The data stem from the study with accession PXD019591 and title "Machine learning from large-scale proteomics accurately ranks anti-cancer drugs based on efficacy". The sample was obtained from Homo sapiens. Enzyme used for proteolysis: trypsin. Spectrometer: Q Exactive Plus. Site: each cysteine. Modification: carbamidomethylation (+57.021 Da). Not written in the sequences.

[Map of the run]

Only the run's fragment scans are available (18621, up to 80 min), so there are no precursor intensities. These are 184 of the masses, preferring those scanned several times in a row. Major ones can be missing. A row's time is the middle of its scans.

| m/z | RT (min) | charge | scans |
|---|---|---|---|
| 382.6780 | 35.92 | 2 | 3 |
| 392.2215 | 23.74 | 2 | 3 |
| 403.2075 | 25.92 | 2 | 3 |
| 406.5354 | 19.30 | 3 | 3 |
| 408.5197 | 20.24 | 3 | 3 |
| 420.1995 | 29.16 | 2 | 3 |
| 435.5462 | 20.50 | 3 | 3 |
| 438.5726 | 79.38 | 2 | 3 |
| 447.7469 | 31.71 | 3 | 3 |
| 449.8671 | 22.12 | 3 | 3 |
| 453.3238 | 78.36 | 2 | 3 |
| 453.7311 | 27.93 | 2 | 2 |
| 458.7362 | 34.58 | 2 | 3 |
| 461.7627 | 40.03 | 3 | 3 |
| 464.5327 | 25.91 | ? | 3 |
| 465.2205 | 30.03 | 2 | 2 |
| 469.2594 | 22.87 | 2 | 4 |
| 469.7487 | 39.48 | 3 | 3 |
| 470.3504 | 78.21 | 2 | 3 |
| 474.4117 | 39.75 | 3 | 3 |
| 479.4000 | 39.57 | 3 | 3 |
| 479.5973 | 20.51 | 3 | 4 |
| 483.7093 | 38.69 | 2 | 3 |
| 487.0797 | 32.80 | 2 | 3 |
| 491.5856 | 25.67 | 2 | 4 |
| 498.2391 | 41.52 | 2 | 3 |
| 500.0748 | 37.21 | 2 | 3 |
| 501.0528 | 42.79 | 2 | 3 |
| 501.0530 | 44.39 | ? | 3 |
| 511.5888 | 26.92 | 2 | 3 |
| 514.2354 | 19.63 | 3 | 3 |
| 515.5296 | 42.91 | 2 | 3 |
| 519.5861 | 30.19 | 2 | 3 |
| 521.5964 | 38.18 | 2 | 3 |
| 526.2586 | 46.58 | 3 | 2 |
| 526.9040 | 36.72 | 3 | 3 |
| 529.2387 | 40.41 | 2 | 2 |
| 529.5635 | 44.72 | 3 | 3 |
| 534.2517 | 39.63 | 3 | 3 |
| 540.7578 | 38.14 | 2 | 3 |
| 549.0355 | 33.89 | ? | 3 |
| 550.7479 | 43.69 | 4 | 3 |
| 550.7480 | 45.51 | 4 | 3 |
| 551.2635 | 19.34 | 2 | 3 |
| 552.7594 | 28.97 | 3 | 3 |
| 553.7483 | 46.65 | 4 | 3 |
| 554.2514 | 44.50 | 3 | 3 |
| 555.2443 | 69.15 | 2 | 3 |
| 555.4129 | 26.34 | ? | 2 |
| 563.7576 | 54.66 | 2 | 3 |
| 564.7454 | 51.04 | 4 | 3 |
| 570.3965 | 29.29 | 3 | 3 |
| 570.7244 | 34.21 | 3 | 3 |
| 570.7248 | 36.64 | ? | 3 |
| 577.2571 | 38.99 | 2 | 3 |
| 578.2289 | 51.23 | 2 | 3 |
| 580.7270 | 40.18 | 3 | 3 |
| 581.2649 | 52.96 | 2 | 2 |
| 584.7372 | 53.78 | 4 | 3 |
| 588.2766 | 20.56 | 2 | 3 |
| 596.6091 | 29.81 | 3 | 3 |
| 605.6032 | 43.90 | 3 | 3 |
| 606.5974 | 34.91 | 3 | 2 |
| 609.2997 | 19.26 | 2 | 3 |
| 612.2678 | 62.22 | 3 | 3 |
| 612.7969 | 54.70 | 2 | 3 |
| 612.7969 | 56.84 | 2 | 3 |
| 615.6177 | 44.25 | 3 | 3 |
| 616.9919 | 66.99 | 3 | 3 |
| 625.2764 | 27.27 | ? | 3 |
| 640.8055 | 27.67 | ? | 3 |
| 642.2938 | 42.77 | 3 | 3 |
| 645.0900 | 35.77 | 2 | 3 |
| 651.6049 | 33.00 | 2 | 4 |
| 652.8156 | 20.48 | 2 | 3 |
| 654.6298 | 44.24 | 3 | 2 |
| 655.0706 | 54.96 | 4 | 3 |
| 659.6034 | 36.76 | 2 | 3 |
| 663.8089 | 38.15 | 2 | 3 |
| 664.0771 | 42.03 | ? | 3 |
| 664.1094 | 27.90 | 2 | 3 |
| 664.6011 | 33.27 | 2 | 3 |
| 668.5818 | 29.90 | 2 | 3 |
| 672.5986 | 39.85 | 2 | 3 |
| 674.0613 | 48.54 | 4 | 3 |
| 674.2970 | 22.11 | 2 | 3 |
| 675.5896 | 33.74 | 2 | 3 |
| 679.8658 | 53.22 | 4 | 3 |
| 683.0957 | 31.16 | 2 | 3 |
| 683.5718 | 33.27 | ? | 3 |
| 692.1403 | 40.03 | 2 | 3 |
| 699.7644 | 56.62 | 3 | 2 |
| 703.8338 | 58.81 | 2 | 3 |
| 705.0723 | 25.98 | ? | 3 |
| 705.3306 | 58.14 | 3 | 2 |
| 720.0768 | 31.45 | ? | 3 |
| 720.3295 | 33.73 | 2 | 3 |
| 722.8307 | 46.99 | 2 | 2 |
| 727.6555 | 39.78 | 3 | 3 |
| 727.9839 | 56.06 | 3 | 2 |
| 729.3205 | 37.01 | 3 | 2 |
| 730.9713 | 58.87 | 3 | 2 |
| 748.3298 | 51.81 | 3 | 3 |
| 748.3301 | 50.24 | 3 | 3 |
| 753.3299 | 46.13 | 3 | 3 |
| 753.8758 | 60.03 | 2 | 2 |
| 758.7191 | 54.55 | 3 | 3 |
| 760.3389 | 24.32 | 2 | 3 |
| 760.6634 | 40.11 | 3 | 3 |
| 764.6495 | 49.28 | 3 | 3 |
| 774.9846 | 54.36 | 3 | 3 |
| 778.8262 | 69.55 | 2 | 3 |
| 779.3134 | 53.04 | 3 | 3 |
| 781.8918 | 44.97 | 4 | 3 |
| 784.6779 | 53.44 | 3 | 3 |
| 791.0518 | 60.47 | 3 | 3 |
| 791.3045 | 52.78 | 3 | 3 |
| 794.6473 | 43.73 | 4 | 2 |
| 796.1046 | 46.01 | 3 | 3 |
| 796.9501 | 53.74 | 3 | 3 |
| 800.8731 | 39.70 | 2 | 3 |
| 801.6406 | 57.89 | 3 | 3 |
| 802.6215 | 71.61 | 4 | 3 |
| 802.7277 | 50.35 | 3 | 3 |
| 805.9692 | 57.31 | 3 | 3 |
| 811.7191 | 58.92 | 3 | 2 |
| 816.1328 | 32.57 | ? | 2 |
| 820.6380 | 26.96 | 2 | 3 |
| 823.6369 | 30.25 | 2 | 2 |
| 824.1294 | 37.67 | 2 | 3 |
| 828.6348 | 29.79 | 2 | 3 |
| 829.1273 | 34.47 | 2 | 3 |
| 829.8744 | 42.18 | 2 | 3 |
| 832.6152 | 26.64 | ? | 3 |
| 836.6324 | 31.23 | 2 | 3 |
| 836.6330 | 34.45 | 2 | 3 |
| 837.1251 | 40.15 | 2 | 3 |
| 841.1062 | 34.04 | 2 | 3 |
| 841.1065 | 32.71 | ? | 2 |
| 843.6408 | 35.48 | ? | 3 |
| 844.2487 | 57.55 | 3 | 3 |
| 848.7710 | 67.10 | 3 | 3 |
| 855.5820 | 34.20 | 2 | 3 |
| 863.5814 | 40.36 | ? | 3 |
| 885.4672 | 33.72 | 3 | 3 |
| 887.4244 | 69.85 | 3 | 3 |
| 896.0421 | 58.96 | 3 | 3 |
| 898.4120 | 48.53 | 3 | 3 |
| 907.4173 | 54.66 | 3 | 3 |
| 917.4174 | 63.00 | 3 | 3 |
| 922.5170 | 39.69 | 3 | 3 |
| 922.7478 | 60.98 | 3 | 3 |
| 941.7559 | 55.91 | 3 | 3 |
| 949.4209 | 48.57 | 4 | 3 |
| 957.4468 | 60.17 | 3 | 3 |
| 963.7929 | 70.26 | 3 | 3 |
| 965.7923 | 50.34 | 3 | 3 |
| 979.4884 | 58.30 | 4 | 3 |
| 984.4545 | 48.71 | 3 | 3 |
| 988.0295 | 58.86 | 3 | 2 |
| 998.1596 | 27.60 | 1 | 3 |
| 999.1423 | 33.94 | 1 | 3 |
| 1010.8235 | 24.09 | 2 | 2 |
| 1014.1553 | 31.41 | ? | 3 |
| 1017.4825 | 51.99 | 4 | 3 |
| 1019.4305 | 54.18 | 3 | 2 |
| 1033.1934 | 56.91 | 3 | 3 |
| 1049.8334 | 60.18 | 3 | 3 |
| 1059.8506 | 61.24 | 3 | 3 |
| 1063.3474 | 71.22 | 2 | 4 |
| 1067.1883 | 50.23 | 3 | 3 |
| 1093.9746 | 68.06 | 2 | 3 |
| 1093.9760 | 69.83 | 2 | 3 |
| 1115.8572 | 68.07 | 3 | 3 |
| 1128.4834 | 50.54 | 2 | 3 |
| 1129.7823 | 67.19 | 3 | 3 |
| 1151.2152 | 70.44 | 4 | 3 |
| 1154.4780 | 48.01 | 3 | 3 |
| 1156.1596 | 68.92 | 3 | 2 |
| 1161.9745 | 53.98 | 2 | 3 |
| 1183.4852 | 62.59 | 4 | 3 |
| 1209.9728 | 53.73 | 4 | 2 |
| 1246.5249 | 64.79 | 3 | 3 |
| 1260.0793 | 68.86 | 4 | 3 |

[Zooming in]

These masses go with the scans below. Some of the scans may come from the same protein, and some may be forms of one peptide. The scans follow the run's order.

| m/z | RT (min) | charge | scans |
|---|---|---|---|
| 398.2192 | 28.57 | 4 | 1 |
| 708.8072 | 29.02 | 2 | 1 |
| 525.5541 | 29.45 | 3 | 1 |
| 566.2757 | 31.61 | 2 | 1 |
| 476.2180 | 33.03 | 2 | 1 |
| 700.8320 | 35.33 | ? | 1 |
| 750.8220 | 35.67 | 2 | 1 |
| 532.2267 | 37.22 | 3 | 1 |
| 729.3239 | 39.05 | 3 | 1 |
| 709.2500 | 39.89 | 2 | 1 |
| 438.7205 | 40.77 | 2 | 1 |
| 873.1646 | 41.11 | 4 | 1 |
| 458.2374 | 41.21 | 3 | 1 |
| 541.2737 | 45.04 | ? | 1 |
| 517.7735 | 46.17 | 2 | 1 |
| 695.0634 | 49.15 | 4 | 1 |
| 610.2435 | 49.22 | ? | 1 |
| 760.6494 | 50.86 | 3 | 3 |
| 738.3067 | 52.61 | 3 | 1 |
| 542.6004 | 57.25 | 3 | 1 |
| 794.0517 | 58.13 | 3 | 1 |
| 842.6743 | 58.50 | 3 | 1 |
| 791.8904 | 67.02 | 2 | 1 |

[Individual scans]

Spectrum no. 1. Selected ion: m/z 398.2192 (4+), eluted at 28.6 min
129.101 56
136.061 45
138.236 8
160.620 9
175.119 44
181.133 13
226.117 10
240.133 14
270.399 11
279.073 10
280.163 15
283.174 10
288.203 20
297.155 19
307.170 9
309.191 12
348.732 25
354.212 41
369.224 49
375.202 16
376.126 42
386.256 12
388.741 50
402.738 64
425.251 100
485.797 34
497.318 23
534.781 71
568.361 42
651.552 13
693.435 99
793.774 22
Peak identities:
mz,ion
175.119,y1
369.224,y3
497.318,y4
693.435,y6
534.781,y9^2
283.174,b3
354.212,b4
425.251,b5
388.741,y7-H3PO4^2
485.797,y9-H3PO4^2
226.117,internal GPA
240.133,internal PAA
279.073,internal PT[+79.9663]
297.155,internal GPAA
376.126,internal PPT[+79.9663]
Proposed sequence: KGPAAPPPT[+79.9663]PVKPPR
ID confidence: 99%
From: Caveolae-associated protein 3 (CAVIN3, Q969G5)

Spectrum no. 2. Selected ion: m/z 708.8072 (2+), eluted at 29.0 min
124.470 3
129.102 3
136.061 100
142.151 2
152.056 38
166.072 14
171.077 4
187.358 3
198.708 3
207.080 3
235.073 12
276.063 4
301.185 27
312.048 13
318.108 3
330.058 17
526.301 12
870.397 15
Peak identities:
mz,ion
301.185,y3
526.301,y5
235.073,b2
129.102,y1-H2O
171.077,b2-CH4SO
318.108,b3-H2O
207.080,a2
Proposed sequence: M[+15.9949]STTSISS[+79.9663]PQPGK
ID confidence: 40%
Close rivals: M[+15.9949]STTS[+79.9663]ISSPQPGK, 15%; M[+15.9949]STTSIS[+79.9663]SPQPGK, 15%; M[+15.9949]ST[+79.9663]TSISSPQPGK, 5%; other, 25%
These differ only in where the modification sits.
From: Drebrin-like protein (DBNL, Q9UJU6), if the peptide is right

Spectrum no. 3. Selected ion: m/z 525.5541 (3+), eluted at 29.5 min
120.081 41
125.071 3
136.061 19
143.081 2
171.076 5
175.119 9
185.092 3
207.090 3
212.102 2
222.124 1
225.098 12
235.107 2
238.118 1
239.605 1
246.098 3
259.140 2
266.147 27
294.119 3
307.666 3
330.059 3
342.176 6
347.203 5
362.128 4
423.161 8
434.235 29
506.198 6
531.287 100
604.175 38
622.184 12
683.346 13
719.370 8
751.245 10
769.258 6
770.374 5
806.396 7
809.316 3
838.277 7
Peak identities:
mz,ion
175.119,y1
347.203,y3
434.235,y4
531.287,y5
266.147,y5^2
719.370,y7
806.396,y8
225.098,b2
622.184,b5
769.258,b6
259.140,y2-NH3
307.666,y6-H2O^2
207.090,b2-H2O
294.119,b3-H3PO4
423.161,b4-H3PO4
604.175,b5-H2O
751.245,b6-H2O
838.277,b7-H2O
185.092,internal PS
235.107,internal FS
120.081,immonium F
Proposed sequence: HSS[+79.9663]ETFSSTPSATR
ID confidence: 90%
Close rivals: HS[+79.9663]SETFSSTPSATR, 10%
These differ only in where the modification sits.
From: Insulin receptor substrate 1 (IRS1, P35568)

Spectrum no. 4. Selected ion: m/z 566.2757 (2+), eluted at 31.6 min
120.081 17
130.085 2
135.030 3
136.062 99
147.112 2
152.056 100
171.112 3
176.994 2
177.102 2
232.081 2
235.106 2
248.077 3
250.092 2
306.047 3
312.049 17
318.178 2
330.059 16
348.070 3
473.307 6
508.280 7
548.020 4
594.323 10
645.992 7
Peak identities:
mz,ion
147.112,y1
473.307,y4
171.112,b2
318.178,b3
130.085,y1-NH3
120.081,immonium F
Proposed sequence: LGFSSS[+79.9663]PTKK
ID confidence: 55%
Close rivals: LGFS[+79.9663]SSPTKK, 20%; LGFSS[+79.9663]SPTKK, 15%
These differ only in where the modification sits.
From: Protein AHNAK2 (AHNAK2, Q8IVF2)

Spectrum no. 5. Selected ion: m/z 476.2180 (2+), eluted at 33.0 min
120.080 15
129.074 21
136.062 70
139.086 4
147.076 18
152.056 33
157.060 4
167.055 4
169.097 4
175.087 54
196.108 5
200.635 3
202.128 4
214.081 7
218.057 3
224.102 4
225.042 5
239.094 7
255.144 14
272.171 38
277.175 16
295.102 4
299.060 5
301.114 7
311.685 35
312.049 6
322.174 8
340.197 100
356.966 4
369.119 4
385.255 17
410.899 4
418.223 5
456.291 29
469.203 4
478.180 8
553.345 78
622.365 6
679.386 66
Peak identities:
mz,ion
272.171,y2
385.255,y3
456.291,y4
553.345,y5
277.175,y5^2
255.144,y2-NH3
622.365,y6-H3PO4
311.685,y6-H3PO4^2
679.386,y7-H3PO4
340.197,y7-H3PO4^2
157.060,b2-H2O
214.081,b3-H2O
301.114,b4-H3PO4
469.203,b6-H3PO4
147.076,a2
169.097,internal PA
Proposed sequence: SSGS[+79.9663]PALPR
ID confidence: 99%
From: Tyrosine-protein kinase ABL2 (ABL2, P42684)

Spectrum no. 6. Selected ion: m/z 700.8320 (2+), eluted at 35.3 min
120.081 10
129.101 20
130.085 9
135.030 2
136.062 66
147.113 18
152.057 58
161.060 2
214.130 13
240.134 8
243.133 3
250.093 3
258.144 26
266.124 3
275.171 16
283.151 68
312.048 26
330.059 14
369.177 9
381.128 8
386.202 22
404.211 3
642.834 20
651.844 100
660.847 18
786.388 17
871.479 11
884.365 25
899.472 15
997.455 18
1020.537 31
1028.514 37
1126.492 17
Peak identities:
mz,ion
147.113,y1
275.171,y2
404.211,y3
1020.537,y9
214.130,b2
381.128,b3
884.365,b8
997.455,b9
1126.492,b10
129.101,y1-H2O
130.085,y1-NH3
258.144,y2-NH3
386.202,y3-H2O
283.151,b3-H3PO4
786.388,b8-H3PO4
899.472,b9-H3PO4
1028.514,b10-H3PO4
651.844,p-H3PO4^2
243.133,internal IE
120.081,immonium F
Proposed sequence: RGS[+79.9663]PTTGFIEQK
ID confidence: 99%
From: Protein FAM83H (FAM83H, Q6ZRV2)

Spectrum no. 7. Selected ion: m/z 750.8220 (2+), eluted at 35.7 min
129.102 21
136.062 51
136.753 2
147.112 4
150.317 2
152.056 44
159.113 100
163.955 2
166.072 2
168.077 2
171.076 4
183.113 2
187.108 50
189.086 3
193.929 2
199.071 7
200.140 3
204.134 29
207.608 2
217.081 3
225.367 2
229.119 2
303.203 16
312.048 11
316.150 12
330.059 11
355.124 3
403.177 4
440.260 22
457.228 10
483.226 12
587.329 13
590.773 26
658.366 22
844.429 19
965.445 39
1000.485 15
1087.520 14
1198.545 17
Peak identities:
mz,ion
147.112,y1
204.134,y2
303.203,y3
440.260,y4
587.329,y5
658.366,y6
844.429,y8
187.108,b2
316.150,b3
403.177,b4
129.102,y1-H2O
457.228,y9-H3PO4^2
1000.485,y10-H3PO4
1087.520,y11-H3PO4
159.113,a2
189.086,internal ES-CO
199.071,internal ES-H2O
217.081,internal ES
229.119,internal VE
Proposed sequence: SVESSS[+79.9663]GEAFHVGK
ID confidence: 95%
From: Alpha-2-HS-glycoprotein (AHSG, P12763, Bos taurus), a common contaminant

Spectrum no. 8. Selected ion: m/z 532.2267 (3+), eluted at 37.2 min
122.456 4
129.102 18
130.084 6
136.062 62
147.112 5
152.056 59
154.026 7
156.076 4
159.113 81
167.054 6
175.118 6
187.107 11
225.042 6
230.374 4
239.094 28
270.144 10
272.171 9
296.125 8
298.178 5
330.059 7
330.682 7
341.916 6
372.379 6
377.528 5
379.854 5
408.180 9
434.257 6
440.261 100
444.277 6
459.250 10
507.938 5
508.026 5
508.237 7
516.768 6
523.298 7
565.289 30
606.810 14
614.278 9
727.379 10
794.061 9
Peak identities:
mz,ion
175.118,y1
440.261,y4
408.180,y7^2
508.237,y9^2
614.278,y11^2
187.107,b2
523.298,y5-H3PO4
330.682,y6-H3PO4^2
459.250,y9-H3PO4^2
516.768,y10-H3PO4^2
565.289,y11-H3PO4^2
270.144,b3-H3PO4
159.113,a2
Proposed sequence: SVT[+79.9663]PDSLGHT[+79.9663]PPAR
ID confidence: 90%
Close rivals: S[+79.9663]VTPDSLGHT[+79.9663]PPAR, 10%
These differ only in where the modification sits.
From: Insulin receptor substrate 1 (IRS1, P35568)

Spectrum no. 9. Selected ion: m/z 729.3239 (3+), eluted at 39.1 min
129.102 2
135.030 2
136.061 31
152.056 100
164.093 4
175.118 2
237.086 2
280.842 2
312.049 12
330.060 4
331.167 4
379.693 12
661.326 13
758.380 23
Peak identities:
mz,ion
175.118,y1
661.326,y5
331.167,y5^2
758.380,y6
379.693,y6^2
Proposed sequence: LSM[+15.9949]SQGAVANANST[+79.9663]PPPYER
ID confidence: 30%
Close rivals: LSM[+15.9949]SQGAVANANS[+79.9663]TPPPYER, 15%; LS[+79.9663]M[+15.9949]SQGAVANANSTPPPYER, 5%; LSM[+15.9949]S[+79.9663]QGAVANANSTPPPYER, 5%; other, 45%
These differ only in where the modification sits.
From: RNA-binding protein 14 (RBM14, Q96PK6), if the peptide is right

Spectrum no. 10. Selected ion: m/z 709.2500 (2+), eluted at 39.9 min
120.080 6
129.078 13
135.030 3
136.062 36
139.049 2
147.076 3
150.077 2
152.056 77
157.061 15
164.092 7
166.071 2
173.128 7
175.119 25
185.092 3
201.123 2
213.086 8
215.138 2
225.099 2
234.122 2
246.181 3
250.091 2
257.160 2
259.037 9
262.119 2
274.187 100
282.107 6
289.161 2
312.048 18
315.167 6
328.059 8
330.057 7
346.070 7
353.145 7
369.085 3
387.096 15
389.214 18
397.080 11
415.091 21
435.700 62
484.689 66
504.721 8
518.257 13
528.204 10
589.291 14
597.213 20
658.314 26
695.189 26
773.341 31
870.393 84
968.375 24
Peak identities:
mz,ion
175.119,y1
274.187,y2
389.214,y3
518.257,y4
589.291,y5
968.375,y8
484.689,y8^2
528.204,y9^2
257.160,y2-NH3
658.314,y6-H3PO4
773.341,y7-H3PO4
870.393,y8-H3PO4
435.700,y8-H3PO4^2
185.092,internal SP
213.086,internal PD
695.189,internal PDS[+79.9663]AED
Proposed sequence: CDSSPDS[+79.9663]AEDVR
ID confidence: 99%
From: Alpha-2-HS-glycoprotein (AHSG, P12763, Bos taurus), a common contaminant

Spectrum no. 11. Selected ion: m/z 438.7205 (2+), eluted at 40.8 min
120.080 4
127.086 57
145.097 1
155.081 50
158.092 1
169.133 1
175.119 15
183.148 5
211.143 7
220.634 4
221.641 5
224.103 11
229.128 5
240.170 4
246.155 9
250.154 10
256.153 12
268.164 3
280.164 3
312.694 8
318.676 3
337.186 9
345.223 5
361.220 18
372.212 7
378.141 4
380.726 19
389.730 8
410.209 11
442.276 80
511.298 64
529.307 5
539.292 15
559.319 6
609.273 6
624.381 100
Peak identities:
mz,ion
175.119,y1
246.155,y2
345.223,y3
442.276,y4
221.641,y4^2
609.273,y5
410.209,y7^2
155.081,b2
268.164,b3
158.092,y1-NH3
229.128,y2-NH3
511.298,y5-H3PO4
256.153,y5-H3PO4^2
624.381,y6-H3PO4
312.694,y6-H3PO4^2
361.220,y7-H3PO4^2
250.154,b3-H2O
337.186,b4-H3PO4
127.086,a2
240.170,a3
389.730,p-H3PO4^2
183.148,internal PL-CO
211.143,internal PL
378.141,internal PLS[+79.9663]
Proposed sequence: GPLS[+79.9663]PVAR
ID confidence: 99%
From: Protein PRRC2A (PRRC2A, P48634)

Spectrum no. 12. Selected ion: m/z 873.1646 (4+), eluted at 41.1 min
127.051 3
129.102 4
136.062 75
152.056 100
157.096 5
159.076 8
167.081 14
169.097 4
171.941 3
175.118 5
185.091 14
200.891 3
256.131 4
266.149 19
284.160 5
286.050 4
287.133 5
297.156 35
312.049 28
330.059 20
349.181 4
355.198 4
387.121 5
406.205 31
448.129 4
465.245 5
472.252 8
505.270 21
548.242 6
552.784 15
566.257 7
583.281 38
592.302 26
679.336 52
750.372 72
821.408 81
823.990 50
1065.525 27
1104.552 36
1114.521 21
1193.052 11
Peak identities:
mz,ion
175.118,y1
349.181,y3
406.205,y4
505.270,y5
592.302,y6
679.336,y7
750.372,y8
821.408,y9
1104.552,y12
552.784,y12^2
1114.521,y22^2
159.076,b2
287.133,b3
583.281,b6
1065.525,y22-H3PO4^2
566.257,b6-NH3
129.102,internal VG-CO
157.096,internal VG
167.081,internal PS-H2O
169.097,internal PA
185.091,internal PS
266.149,internal PAP
284.160,internal PSV
297.156,internal QPA
355.198,internal PSVA
465.245,internal PAQPA
Proposed sequence: TGQPAQPAPSAQQPPRPPAS[+79.9663]PDEPSVAASSVGSSR
ID confidence: 90%
From: Microtubule cross-linking factor 2 (MTCL2, O94964)

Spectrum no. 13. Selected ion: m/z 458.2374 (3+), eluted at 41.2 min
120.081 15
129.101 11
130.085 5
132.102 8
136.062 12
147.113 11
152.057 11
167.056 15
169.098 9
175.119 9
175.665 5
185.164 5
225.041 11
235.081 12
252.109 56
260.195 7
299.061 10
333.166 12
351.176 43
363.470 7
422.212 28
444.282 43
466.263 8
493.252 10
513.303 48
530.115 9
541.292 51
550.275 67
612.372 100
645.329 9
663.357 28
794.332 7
Peak identities:
mz,ion
147.113,y1
260.195,y2
444.282,y4
252.109,b2
351.176,b3
422.212,b4
493.252,b5
550.275,b6
663.357,b7
129.101,y1-H2O
130.085,y1-NH3
513.303,y5-H3PO4
612.372,y6-H3PO4
235.081,b2-NH3
333.166,b3-H2O
Proposed sequence: NHVAAGLVS[+79.9663]PSLK
ID confidence: 99%
From: Serine/arginine-rich splicing factor 11 (SRSF11, Q05519)

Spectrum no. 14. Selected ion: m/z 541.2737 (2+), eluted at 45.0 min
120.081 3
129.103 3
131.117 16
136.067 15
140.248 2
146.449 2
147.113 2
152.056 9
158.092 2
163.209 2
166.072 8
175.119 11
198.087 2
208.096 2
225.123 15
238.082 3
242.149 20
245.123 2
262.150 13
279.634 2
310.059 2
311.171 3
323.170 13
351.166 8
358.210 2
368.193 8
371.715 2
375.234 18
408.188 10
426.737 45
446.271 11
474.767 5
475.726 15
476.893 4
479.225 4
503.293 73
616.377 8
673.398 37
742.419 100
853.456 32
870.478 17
Peak identities:
mz,ion
175.119,y1
262.150,y2
375.234,y3
446.271,y4
503.293,y5
616.377,y6
673.398,y7
242.149,b2
158.092,y1-NH3
245.123,y2-NH3
358.210,y3-NH3
742.419,y8-H3PO4
371.715,y8-H3PO4^2
870.478,y9-H3PO4
475.726,y9-H2O^2
225.123,b2-NH3
311.171,b3-H3PO4
368.193,b4-H3PO4
Proposed sequence: IQS[+79.9663]GLGALSR
ID confidence: 99%
From: Caveolae-associated protein 3 (CAVIN3, Q969G5)

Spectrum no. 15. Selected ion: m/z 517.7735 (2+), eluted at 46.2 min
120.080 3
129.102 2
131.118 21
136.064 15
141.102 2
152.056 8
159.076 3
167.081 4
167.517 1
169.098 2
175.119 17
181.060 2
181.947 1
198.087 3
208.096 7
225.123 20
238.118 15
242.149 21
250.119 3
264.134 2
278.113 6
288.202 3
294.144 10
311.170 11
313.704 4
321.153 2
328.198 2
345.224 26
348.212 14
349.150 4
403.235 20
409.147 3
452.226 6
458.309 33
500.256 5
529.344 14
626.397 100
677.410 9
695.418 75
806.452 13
Peak identities:
mz,ion
175.119,y1
288.202,y2
345.224,y3
458.309,y4
529.344,y5
626.397,y6
313.704,y6^2
242.149,b2
409.147,b3
328.198,y3-NH3
695.418,y7-H3PO4
348.212,y7-H3PO4^2
452.226,y8-H2O^2
225.123,b2-NH3
311.170,b3-H3PO4
141.102,internal PA-CO
169.098,internal PA
Proposed sequence: LQS[+79.9663]PALGLR
ID confidence: 99%
From: Ras GTPase-activating-like protein IQGAP1 (IQGAP1, P46940)

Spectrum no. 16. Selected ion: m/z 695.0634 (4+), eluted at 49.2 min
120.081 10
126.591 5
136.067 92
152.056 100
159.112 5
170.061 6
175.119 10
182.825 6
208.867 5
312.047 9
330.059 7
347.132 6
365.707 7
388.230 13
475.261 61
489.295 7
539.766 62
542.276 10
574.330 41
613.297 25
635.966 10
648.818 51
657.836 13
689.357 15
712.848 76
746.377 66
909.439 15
Peak identities:
mz,ion
175.119,y1
388.230,y4
475.261,y5
574.330,y6
689.357,y7
746.377,y8
909.439,y9
120.081,immonium F
Proposed sequence: N[+0.9840]GLHRPVS[+79.9663]TDFAQYNSYGDVSGGVR
ID confidence: 75%
Close rivals: NGLHRPVS[+79.9663]TDFAQYN[+0.9840]SYGDVSGGVR, 10%; other, 15%
From: Actin-binding LIM protein 1 (ABLIM1, O14639)

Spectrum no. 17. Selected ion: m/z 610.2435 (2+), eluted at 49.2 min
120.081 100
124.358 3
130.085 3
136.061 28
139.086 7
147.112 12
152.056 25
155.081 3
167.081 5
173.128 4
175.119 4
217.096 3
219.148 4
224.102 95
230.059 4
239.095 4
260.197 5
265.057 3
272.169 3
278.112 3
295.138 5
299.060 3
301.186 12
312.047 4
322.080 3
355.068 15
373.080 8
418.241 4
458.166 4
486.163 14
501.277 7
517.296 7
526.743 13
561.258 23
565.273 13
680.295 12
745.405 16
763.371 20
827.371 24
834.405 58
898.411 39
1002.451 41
Peak identities:
mz,ion
175.119,y1
418.241,y4
565.273,y5
680.295,y6
827.371,y7
898.411,y8
526.743,y10^2
265.057,b2
322.080,b3
501.277,y5-CH4SO
763.371,y7-CH4SO
834.405,y8-CH4SO
167.081,b2-H3PO4
224.102,b3-H3PO4
295.138,b4-H3PO4
561.258,p-H3PO4^2
155.081,internal PG
120.081,immonium F
Proposed sequence: S[+79.9663]PGAFDM[+15.9949]SGVR
ID confidence: 99%
From: Epsin-1 (EPN1, Q9Y6I3)

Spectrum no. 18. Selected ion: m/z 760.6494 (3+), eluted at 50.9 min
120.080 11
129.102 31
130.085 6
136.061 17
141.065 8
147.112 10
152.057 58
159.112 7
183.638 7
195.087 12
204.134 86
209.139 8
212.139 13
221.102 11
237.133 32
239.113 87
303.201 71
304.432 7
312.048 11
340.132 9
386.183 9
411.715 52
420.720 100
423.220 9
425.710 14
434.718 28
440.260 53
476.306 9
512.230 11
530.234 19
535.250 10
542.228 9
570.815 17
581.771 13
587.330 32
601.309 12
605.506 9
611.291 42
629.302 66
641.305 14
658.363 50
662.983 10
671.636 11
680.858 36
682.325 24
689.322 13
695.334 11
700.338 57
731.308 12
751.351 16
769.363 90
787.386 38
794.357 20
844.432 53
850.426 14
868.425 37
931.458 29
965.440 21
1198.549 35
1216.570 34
Against scan 7, this peptide measures about 779.30 Da heavier. The peaks in common include scan 7's y1, y2, y3, y4, y5, y6 and y8.
Peak identities:
mz,ion
147.112,y1
204.134,y2
303.201,y3
440.260,y4
587.330,y5
658.363,y6
844.432,y8
931.458,y9
239.113,b2
386.183,b3
530.234,b5
629.302,b6
700.338,b7
129.102,y1-H2O
130.085,y1-NH3
221.102,b2-H2O
611.291,b6-H2O
682.325,b7-H2O
769.363,b8-H3PO4
868.425,b9-H3PO4
434.718,b9-H3PO4^2
601.309,a6
209.139,internal HV-CO
237.133,internal HV
120.080,immonium F
Proposed sequence: HTFSGVAS[+79.9663]VES[+79.9663]SSGEAFHVGK
ID confidence: 55%
Close rivals: HTFSGVAS[+79.9663]VESS[+79.9663]SGEAFHVGK, 40%
These differ only in where the modification sits.
From: Alpha-2-HS-glycoprotein (AHSG, P12763, Bos taurus), a common contaminant

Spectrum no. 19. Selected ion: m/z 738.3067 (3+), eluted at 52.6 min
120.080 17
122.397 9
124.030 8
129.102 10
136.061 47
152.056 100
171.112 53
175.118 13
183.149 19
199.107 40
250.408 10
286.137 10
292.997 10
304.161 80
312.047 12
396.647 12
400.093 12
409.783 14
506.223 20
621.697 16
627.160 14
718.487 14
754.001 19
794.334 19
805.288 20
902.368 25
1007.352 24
Peak identities:
mz,ion
175.118,y1
304.161,y2
506.223,y4
621.697,y10^2
199.107,b2
805.288,y7-H3PO4
1007.352,y9-H3PO4
902.368,y16-H3PO4^2
171.112,a2
120.080,immonium F
Proposed sequence: TPLSFTNPLHSDDS[+79.9663]DSDER
ID confidence: 80%
Close rivals: TPLSFTNPLHS[+79.9663]DDSDSDER, 5%; other, 15%
These differ only in where the modification sits.
From: Tyrosine-protein phosphatase non-receptor type 12 (PTPN12, Q05209)

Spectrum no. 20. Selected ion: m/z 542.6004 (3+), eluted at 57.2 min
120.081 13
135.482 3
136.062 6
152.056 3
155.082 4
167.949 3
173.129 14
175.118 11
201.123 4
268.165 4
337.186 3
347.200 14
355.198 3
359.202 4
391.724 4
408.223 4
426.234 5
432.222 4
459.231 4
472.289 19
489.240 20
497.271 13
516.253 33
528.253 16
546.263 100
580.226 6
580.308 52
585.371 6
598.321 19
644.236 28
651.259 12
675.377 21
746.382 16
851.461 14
Peak identities:
mz,ion
175.118,y1
644.236,y6
155.082,b2
268.165,b3
355.198,b4
426.234,b5
497.271,b6
598.321,b7
432.222,y4-H3PO4
489.240,y5-H3PO4
546.263,y6-H3PO4
746.382,y8-H3PO4
337.186,b4-H2O
408.223,b5-H2O
580.308,b7-H2O
851.461,b10-H2O
173.129,internal LS-CO
201.123,internal LS
Proposed sequence: PGLSAATLASLGGTSS[+79.9663]R
ID confidence: 40%
Close rivals: PGLSAATLASLGGTS[+79.9663]SR, 35%; PGLSAATLASLGGT[+79.9663]SSR, 25%
These differ only in where the modification sits.
From: Leucine-rich repeat flightless-interacting protein 1 (LRRFIP1, Q32MZ4)

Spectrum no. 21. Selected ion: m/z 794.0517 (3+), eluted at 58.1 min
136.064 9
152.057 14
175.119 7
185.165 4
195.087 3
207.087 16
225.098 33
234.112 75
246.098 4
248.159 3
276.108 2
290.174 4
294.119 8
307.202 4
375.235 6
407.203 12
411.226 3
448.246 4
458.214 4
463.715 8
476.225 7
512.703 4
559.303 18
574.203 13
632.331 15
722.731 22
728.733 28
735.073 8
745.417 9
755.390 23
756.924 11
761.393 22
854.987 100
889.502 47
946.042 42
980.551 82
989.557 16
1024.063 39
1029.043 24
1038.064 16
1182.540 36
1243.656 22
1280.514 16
Peak identities:
mz,ion
175.119,y1
375.235,y3
632.331,y6
745.417,y7
1243.656,y12
756.924,y14^2
854.987,y16^2
225.098,b2
512.703,b8^2
889.502,y17-H3PO4^2
946.042,y18-H3PO4^2
207.087,b2-H2O
294.119,b3-H3PO4
407.203,b4-H3PO4
574.203,b5-H3PO4
463.715,b8-H3PO4^2
761.393,p-H3PO4^3
Proposed sequence: HSS[+79.9663]IS[+79.9663]PVRLPLNSSLGAELSR
ID confidence: 65%
Close rivals: HS[+79.9663]SIS[+79.9663]PVRLPLNSSLGAELSR, 35%
These differ only in where the modification sits.
From: Cyclin-dependent kinase 12 (CDK12, Q9NYV4)

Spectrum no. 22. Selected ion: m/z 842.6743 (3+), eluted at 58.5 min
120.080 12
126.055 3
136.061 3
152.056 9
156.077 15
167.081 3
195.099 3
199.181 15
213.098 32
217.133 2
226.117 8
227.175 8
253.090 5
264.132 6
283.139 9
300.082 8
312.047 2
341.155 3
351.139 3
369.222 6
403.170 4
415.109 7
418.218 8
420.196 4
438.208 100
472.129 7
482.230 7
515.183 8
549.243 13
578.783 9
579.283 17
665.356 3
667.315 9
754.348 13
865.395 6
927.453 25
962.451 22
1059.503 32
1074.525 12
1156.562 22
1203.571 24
Peak identities:
mz,ion
156.077,y1
213.098,y2
341.155,y3
438.208,y4
667.315,y6
754.348,y7
227.175,b2
665.356,b6
927.453,b8
1074.525,b9
1203.571,b10
420.196,y4-H2O
549.243,y5-NH3
199.181,a2
226.117,internal QP
253.090,internal HD
283.139,internal PQG
515.183,internal HDFD
120.080,immonium F
Proposed sequence: LLSVHDFDFEGDS[+79.9663]DDSTQPQGH
ID confidence: 95%
From: Melanophilin (MLPH, Q9BV36)

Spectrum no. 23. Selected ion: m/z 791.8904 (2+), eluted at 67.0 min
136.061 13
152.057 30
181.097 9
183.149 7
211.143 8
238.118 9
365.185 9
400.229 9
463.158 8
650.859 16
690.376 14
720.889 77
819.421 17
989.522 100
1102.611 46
Peak identities:
mz,ion
690.376,y6
819.421,y7
989.522,y9
1102.611,y10
650.859,y12^2
463.158,b4-H2O
Proposed sequence: TT[+79.9663]PTLGLEEVLSSR
ID confidence: 75%
Close rivals: T[+79.9663]TPTLGLEEVLSSR, 10%
These differ only in where the modification sits.
From: Krueppel-like factor 4 (KLF4, O43474)

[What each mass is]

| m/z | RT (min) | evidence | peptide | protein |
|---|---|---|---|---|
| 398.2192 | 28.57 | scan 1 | KGPAAPPPT[+79.9663]PVKPPR | CAVIN3 |
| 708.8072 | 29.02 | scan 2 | M[+15.9949]STTSISS[+79.9663]PQPGK (only a guess) | DBNL, if the peptide is right |
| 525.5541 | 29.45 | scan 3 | HSS[+79.9663]ETFSSTPSATR (site uncertain) | IRS1 |
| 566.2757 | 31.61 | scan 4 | LGFSSS[+79.9663]PTKK (site uncertain) | AHNAK2 |
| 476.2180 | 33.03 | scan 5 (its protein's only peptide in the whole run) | SSGS[+79.9663]PALPR | ABL2 (rests on one peptide) |
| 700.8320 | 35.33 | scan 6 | RGS[+79.9663]PTTGFIEQK | FAM83H |
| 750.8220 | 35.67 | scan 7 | SVESSS[+79.9663]GEAFHVGK | AHSG of Bos taurus, a contaminant |
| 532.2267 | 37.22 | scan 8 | SVT[+79.9663]PDSLGHT[+79.9663]PPAR (site uncertain) | IRS1 |
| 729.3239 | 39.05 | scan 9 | LSM[+15.9949]SQGAVANANST[+79.9663]PPPYER (only a guess) | RBM14, if the peptide is right |
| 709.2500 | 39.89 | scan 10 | CDSSPDS[+79.9663]AEDVR | AHSG of Bos taurus, a contaminant |
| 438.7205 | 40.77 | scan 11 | GPLS[+79.9663]PVAR | PRRC2A |
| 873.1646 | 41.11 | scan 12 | TGQPAQPAPSAQQPPRPPAS[+79.9663]PDEPSVAASSVGSSR | MTCL2 |
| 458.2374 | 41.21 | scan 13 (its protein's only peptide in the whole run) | NHVAAGLVS[+79.9663]PSLK | SRSF11 (rests on one peptide) |
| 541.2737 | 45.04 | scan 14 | IQS[+79.9663]GLGALSR | CAVIN3 |
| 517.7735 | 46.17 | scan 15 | LQS[+79.9663]PALGLR | IQGAP1 |
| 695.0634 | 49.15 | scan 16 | N[+0.9840]GLHRPVS[+79.9663]TDFAQYNSYGDVSGGVR (uncertain) | ABLIM1 |
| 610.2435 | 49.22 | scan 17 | S[+79.9663]PGAFDM[+15.9949]SGVR | EPN1 |
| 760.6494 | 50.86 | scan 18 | HTFSGVAS[+79.9663]VES[+79.9663]SSGEAFHVGK (site uncertain) | AHSG of Bos taurus, a contaminant |
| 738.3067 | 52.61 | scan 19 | TPLSFTNPLHSDDS[+79.9663]DSDER (site uncertain) | PTPN12 |
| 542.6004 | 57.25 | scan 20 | PGLSAATLASLGGTSS[+79.9663]R (site uncertain) | LRRFIP1 |
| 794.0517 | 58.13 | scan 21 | HSS[+79.9663]IS[+79.9663]PVRLPLNSSLGAELSR (site uncertain) | CDK12 |
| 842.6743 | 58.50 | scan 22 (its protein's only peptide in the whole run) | LLSVHDFDFEGDS[+79.9663]DDSTQPQGH | MLPH (rests on one peptide) |
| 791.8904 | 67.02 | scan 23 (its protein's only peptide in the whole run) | TT[+79.9663]PTLGLEEVLSSR (site uncertain) | KLF4 (rests on one peptide) |

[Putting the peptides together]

- Scans 1 and 14: 2 peptides of Caveolae-associated protein 3 (CAVIN3, Q969G5). These scans cover residues 60-69 and 197-211 of its 261 residues.
- Scans 3 and 8: 2 peptides of Insulin receptor substrate 1 (IRS1, P35568). These scans cover residues 444-457 and 1099-1112 of its 1242 residues.
- Scans 7, 10 and 18: 3 peptides of Alpha-2-HS-glycoprotein (AHSG, P12763, Bos taurus), a common contaminant. These scans cover residues 132-143 and 313-333 of its 359 residues.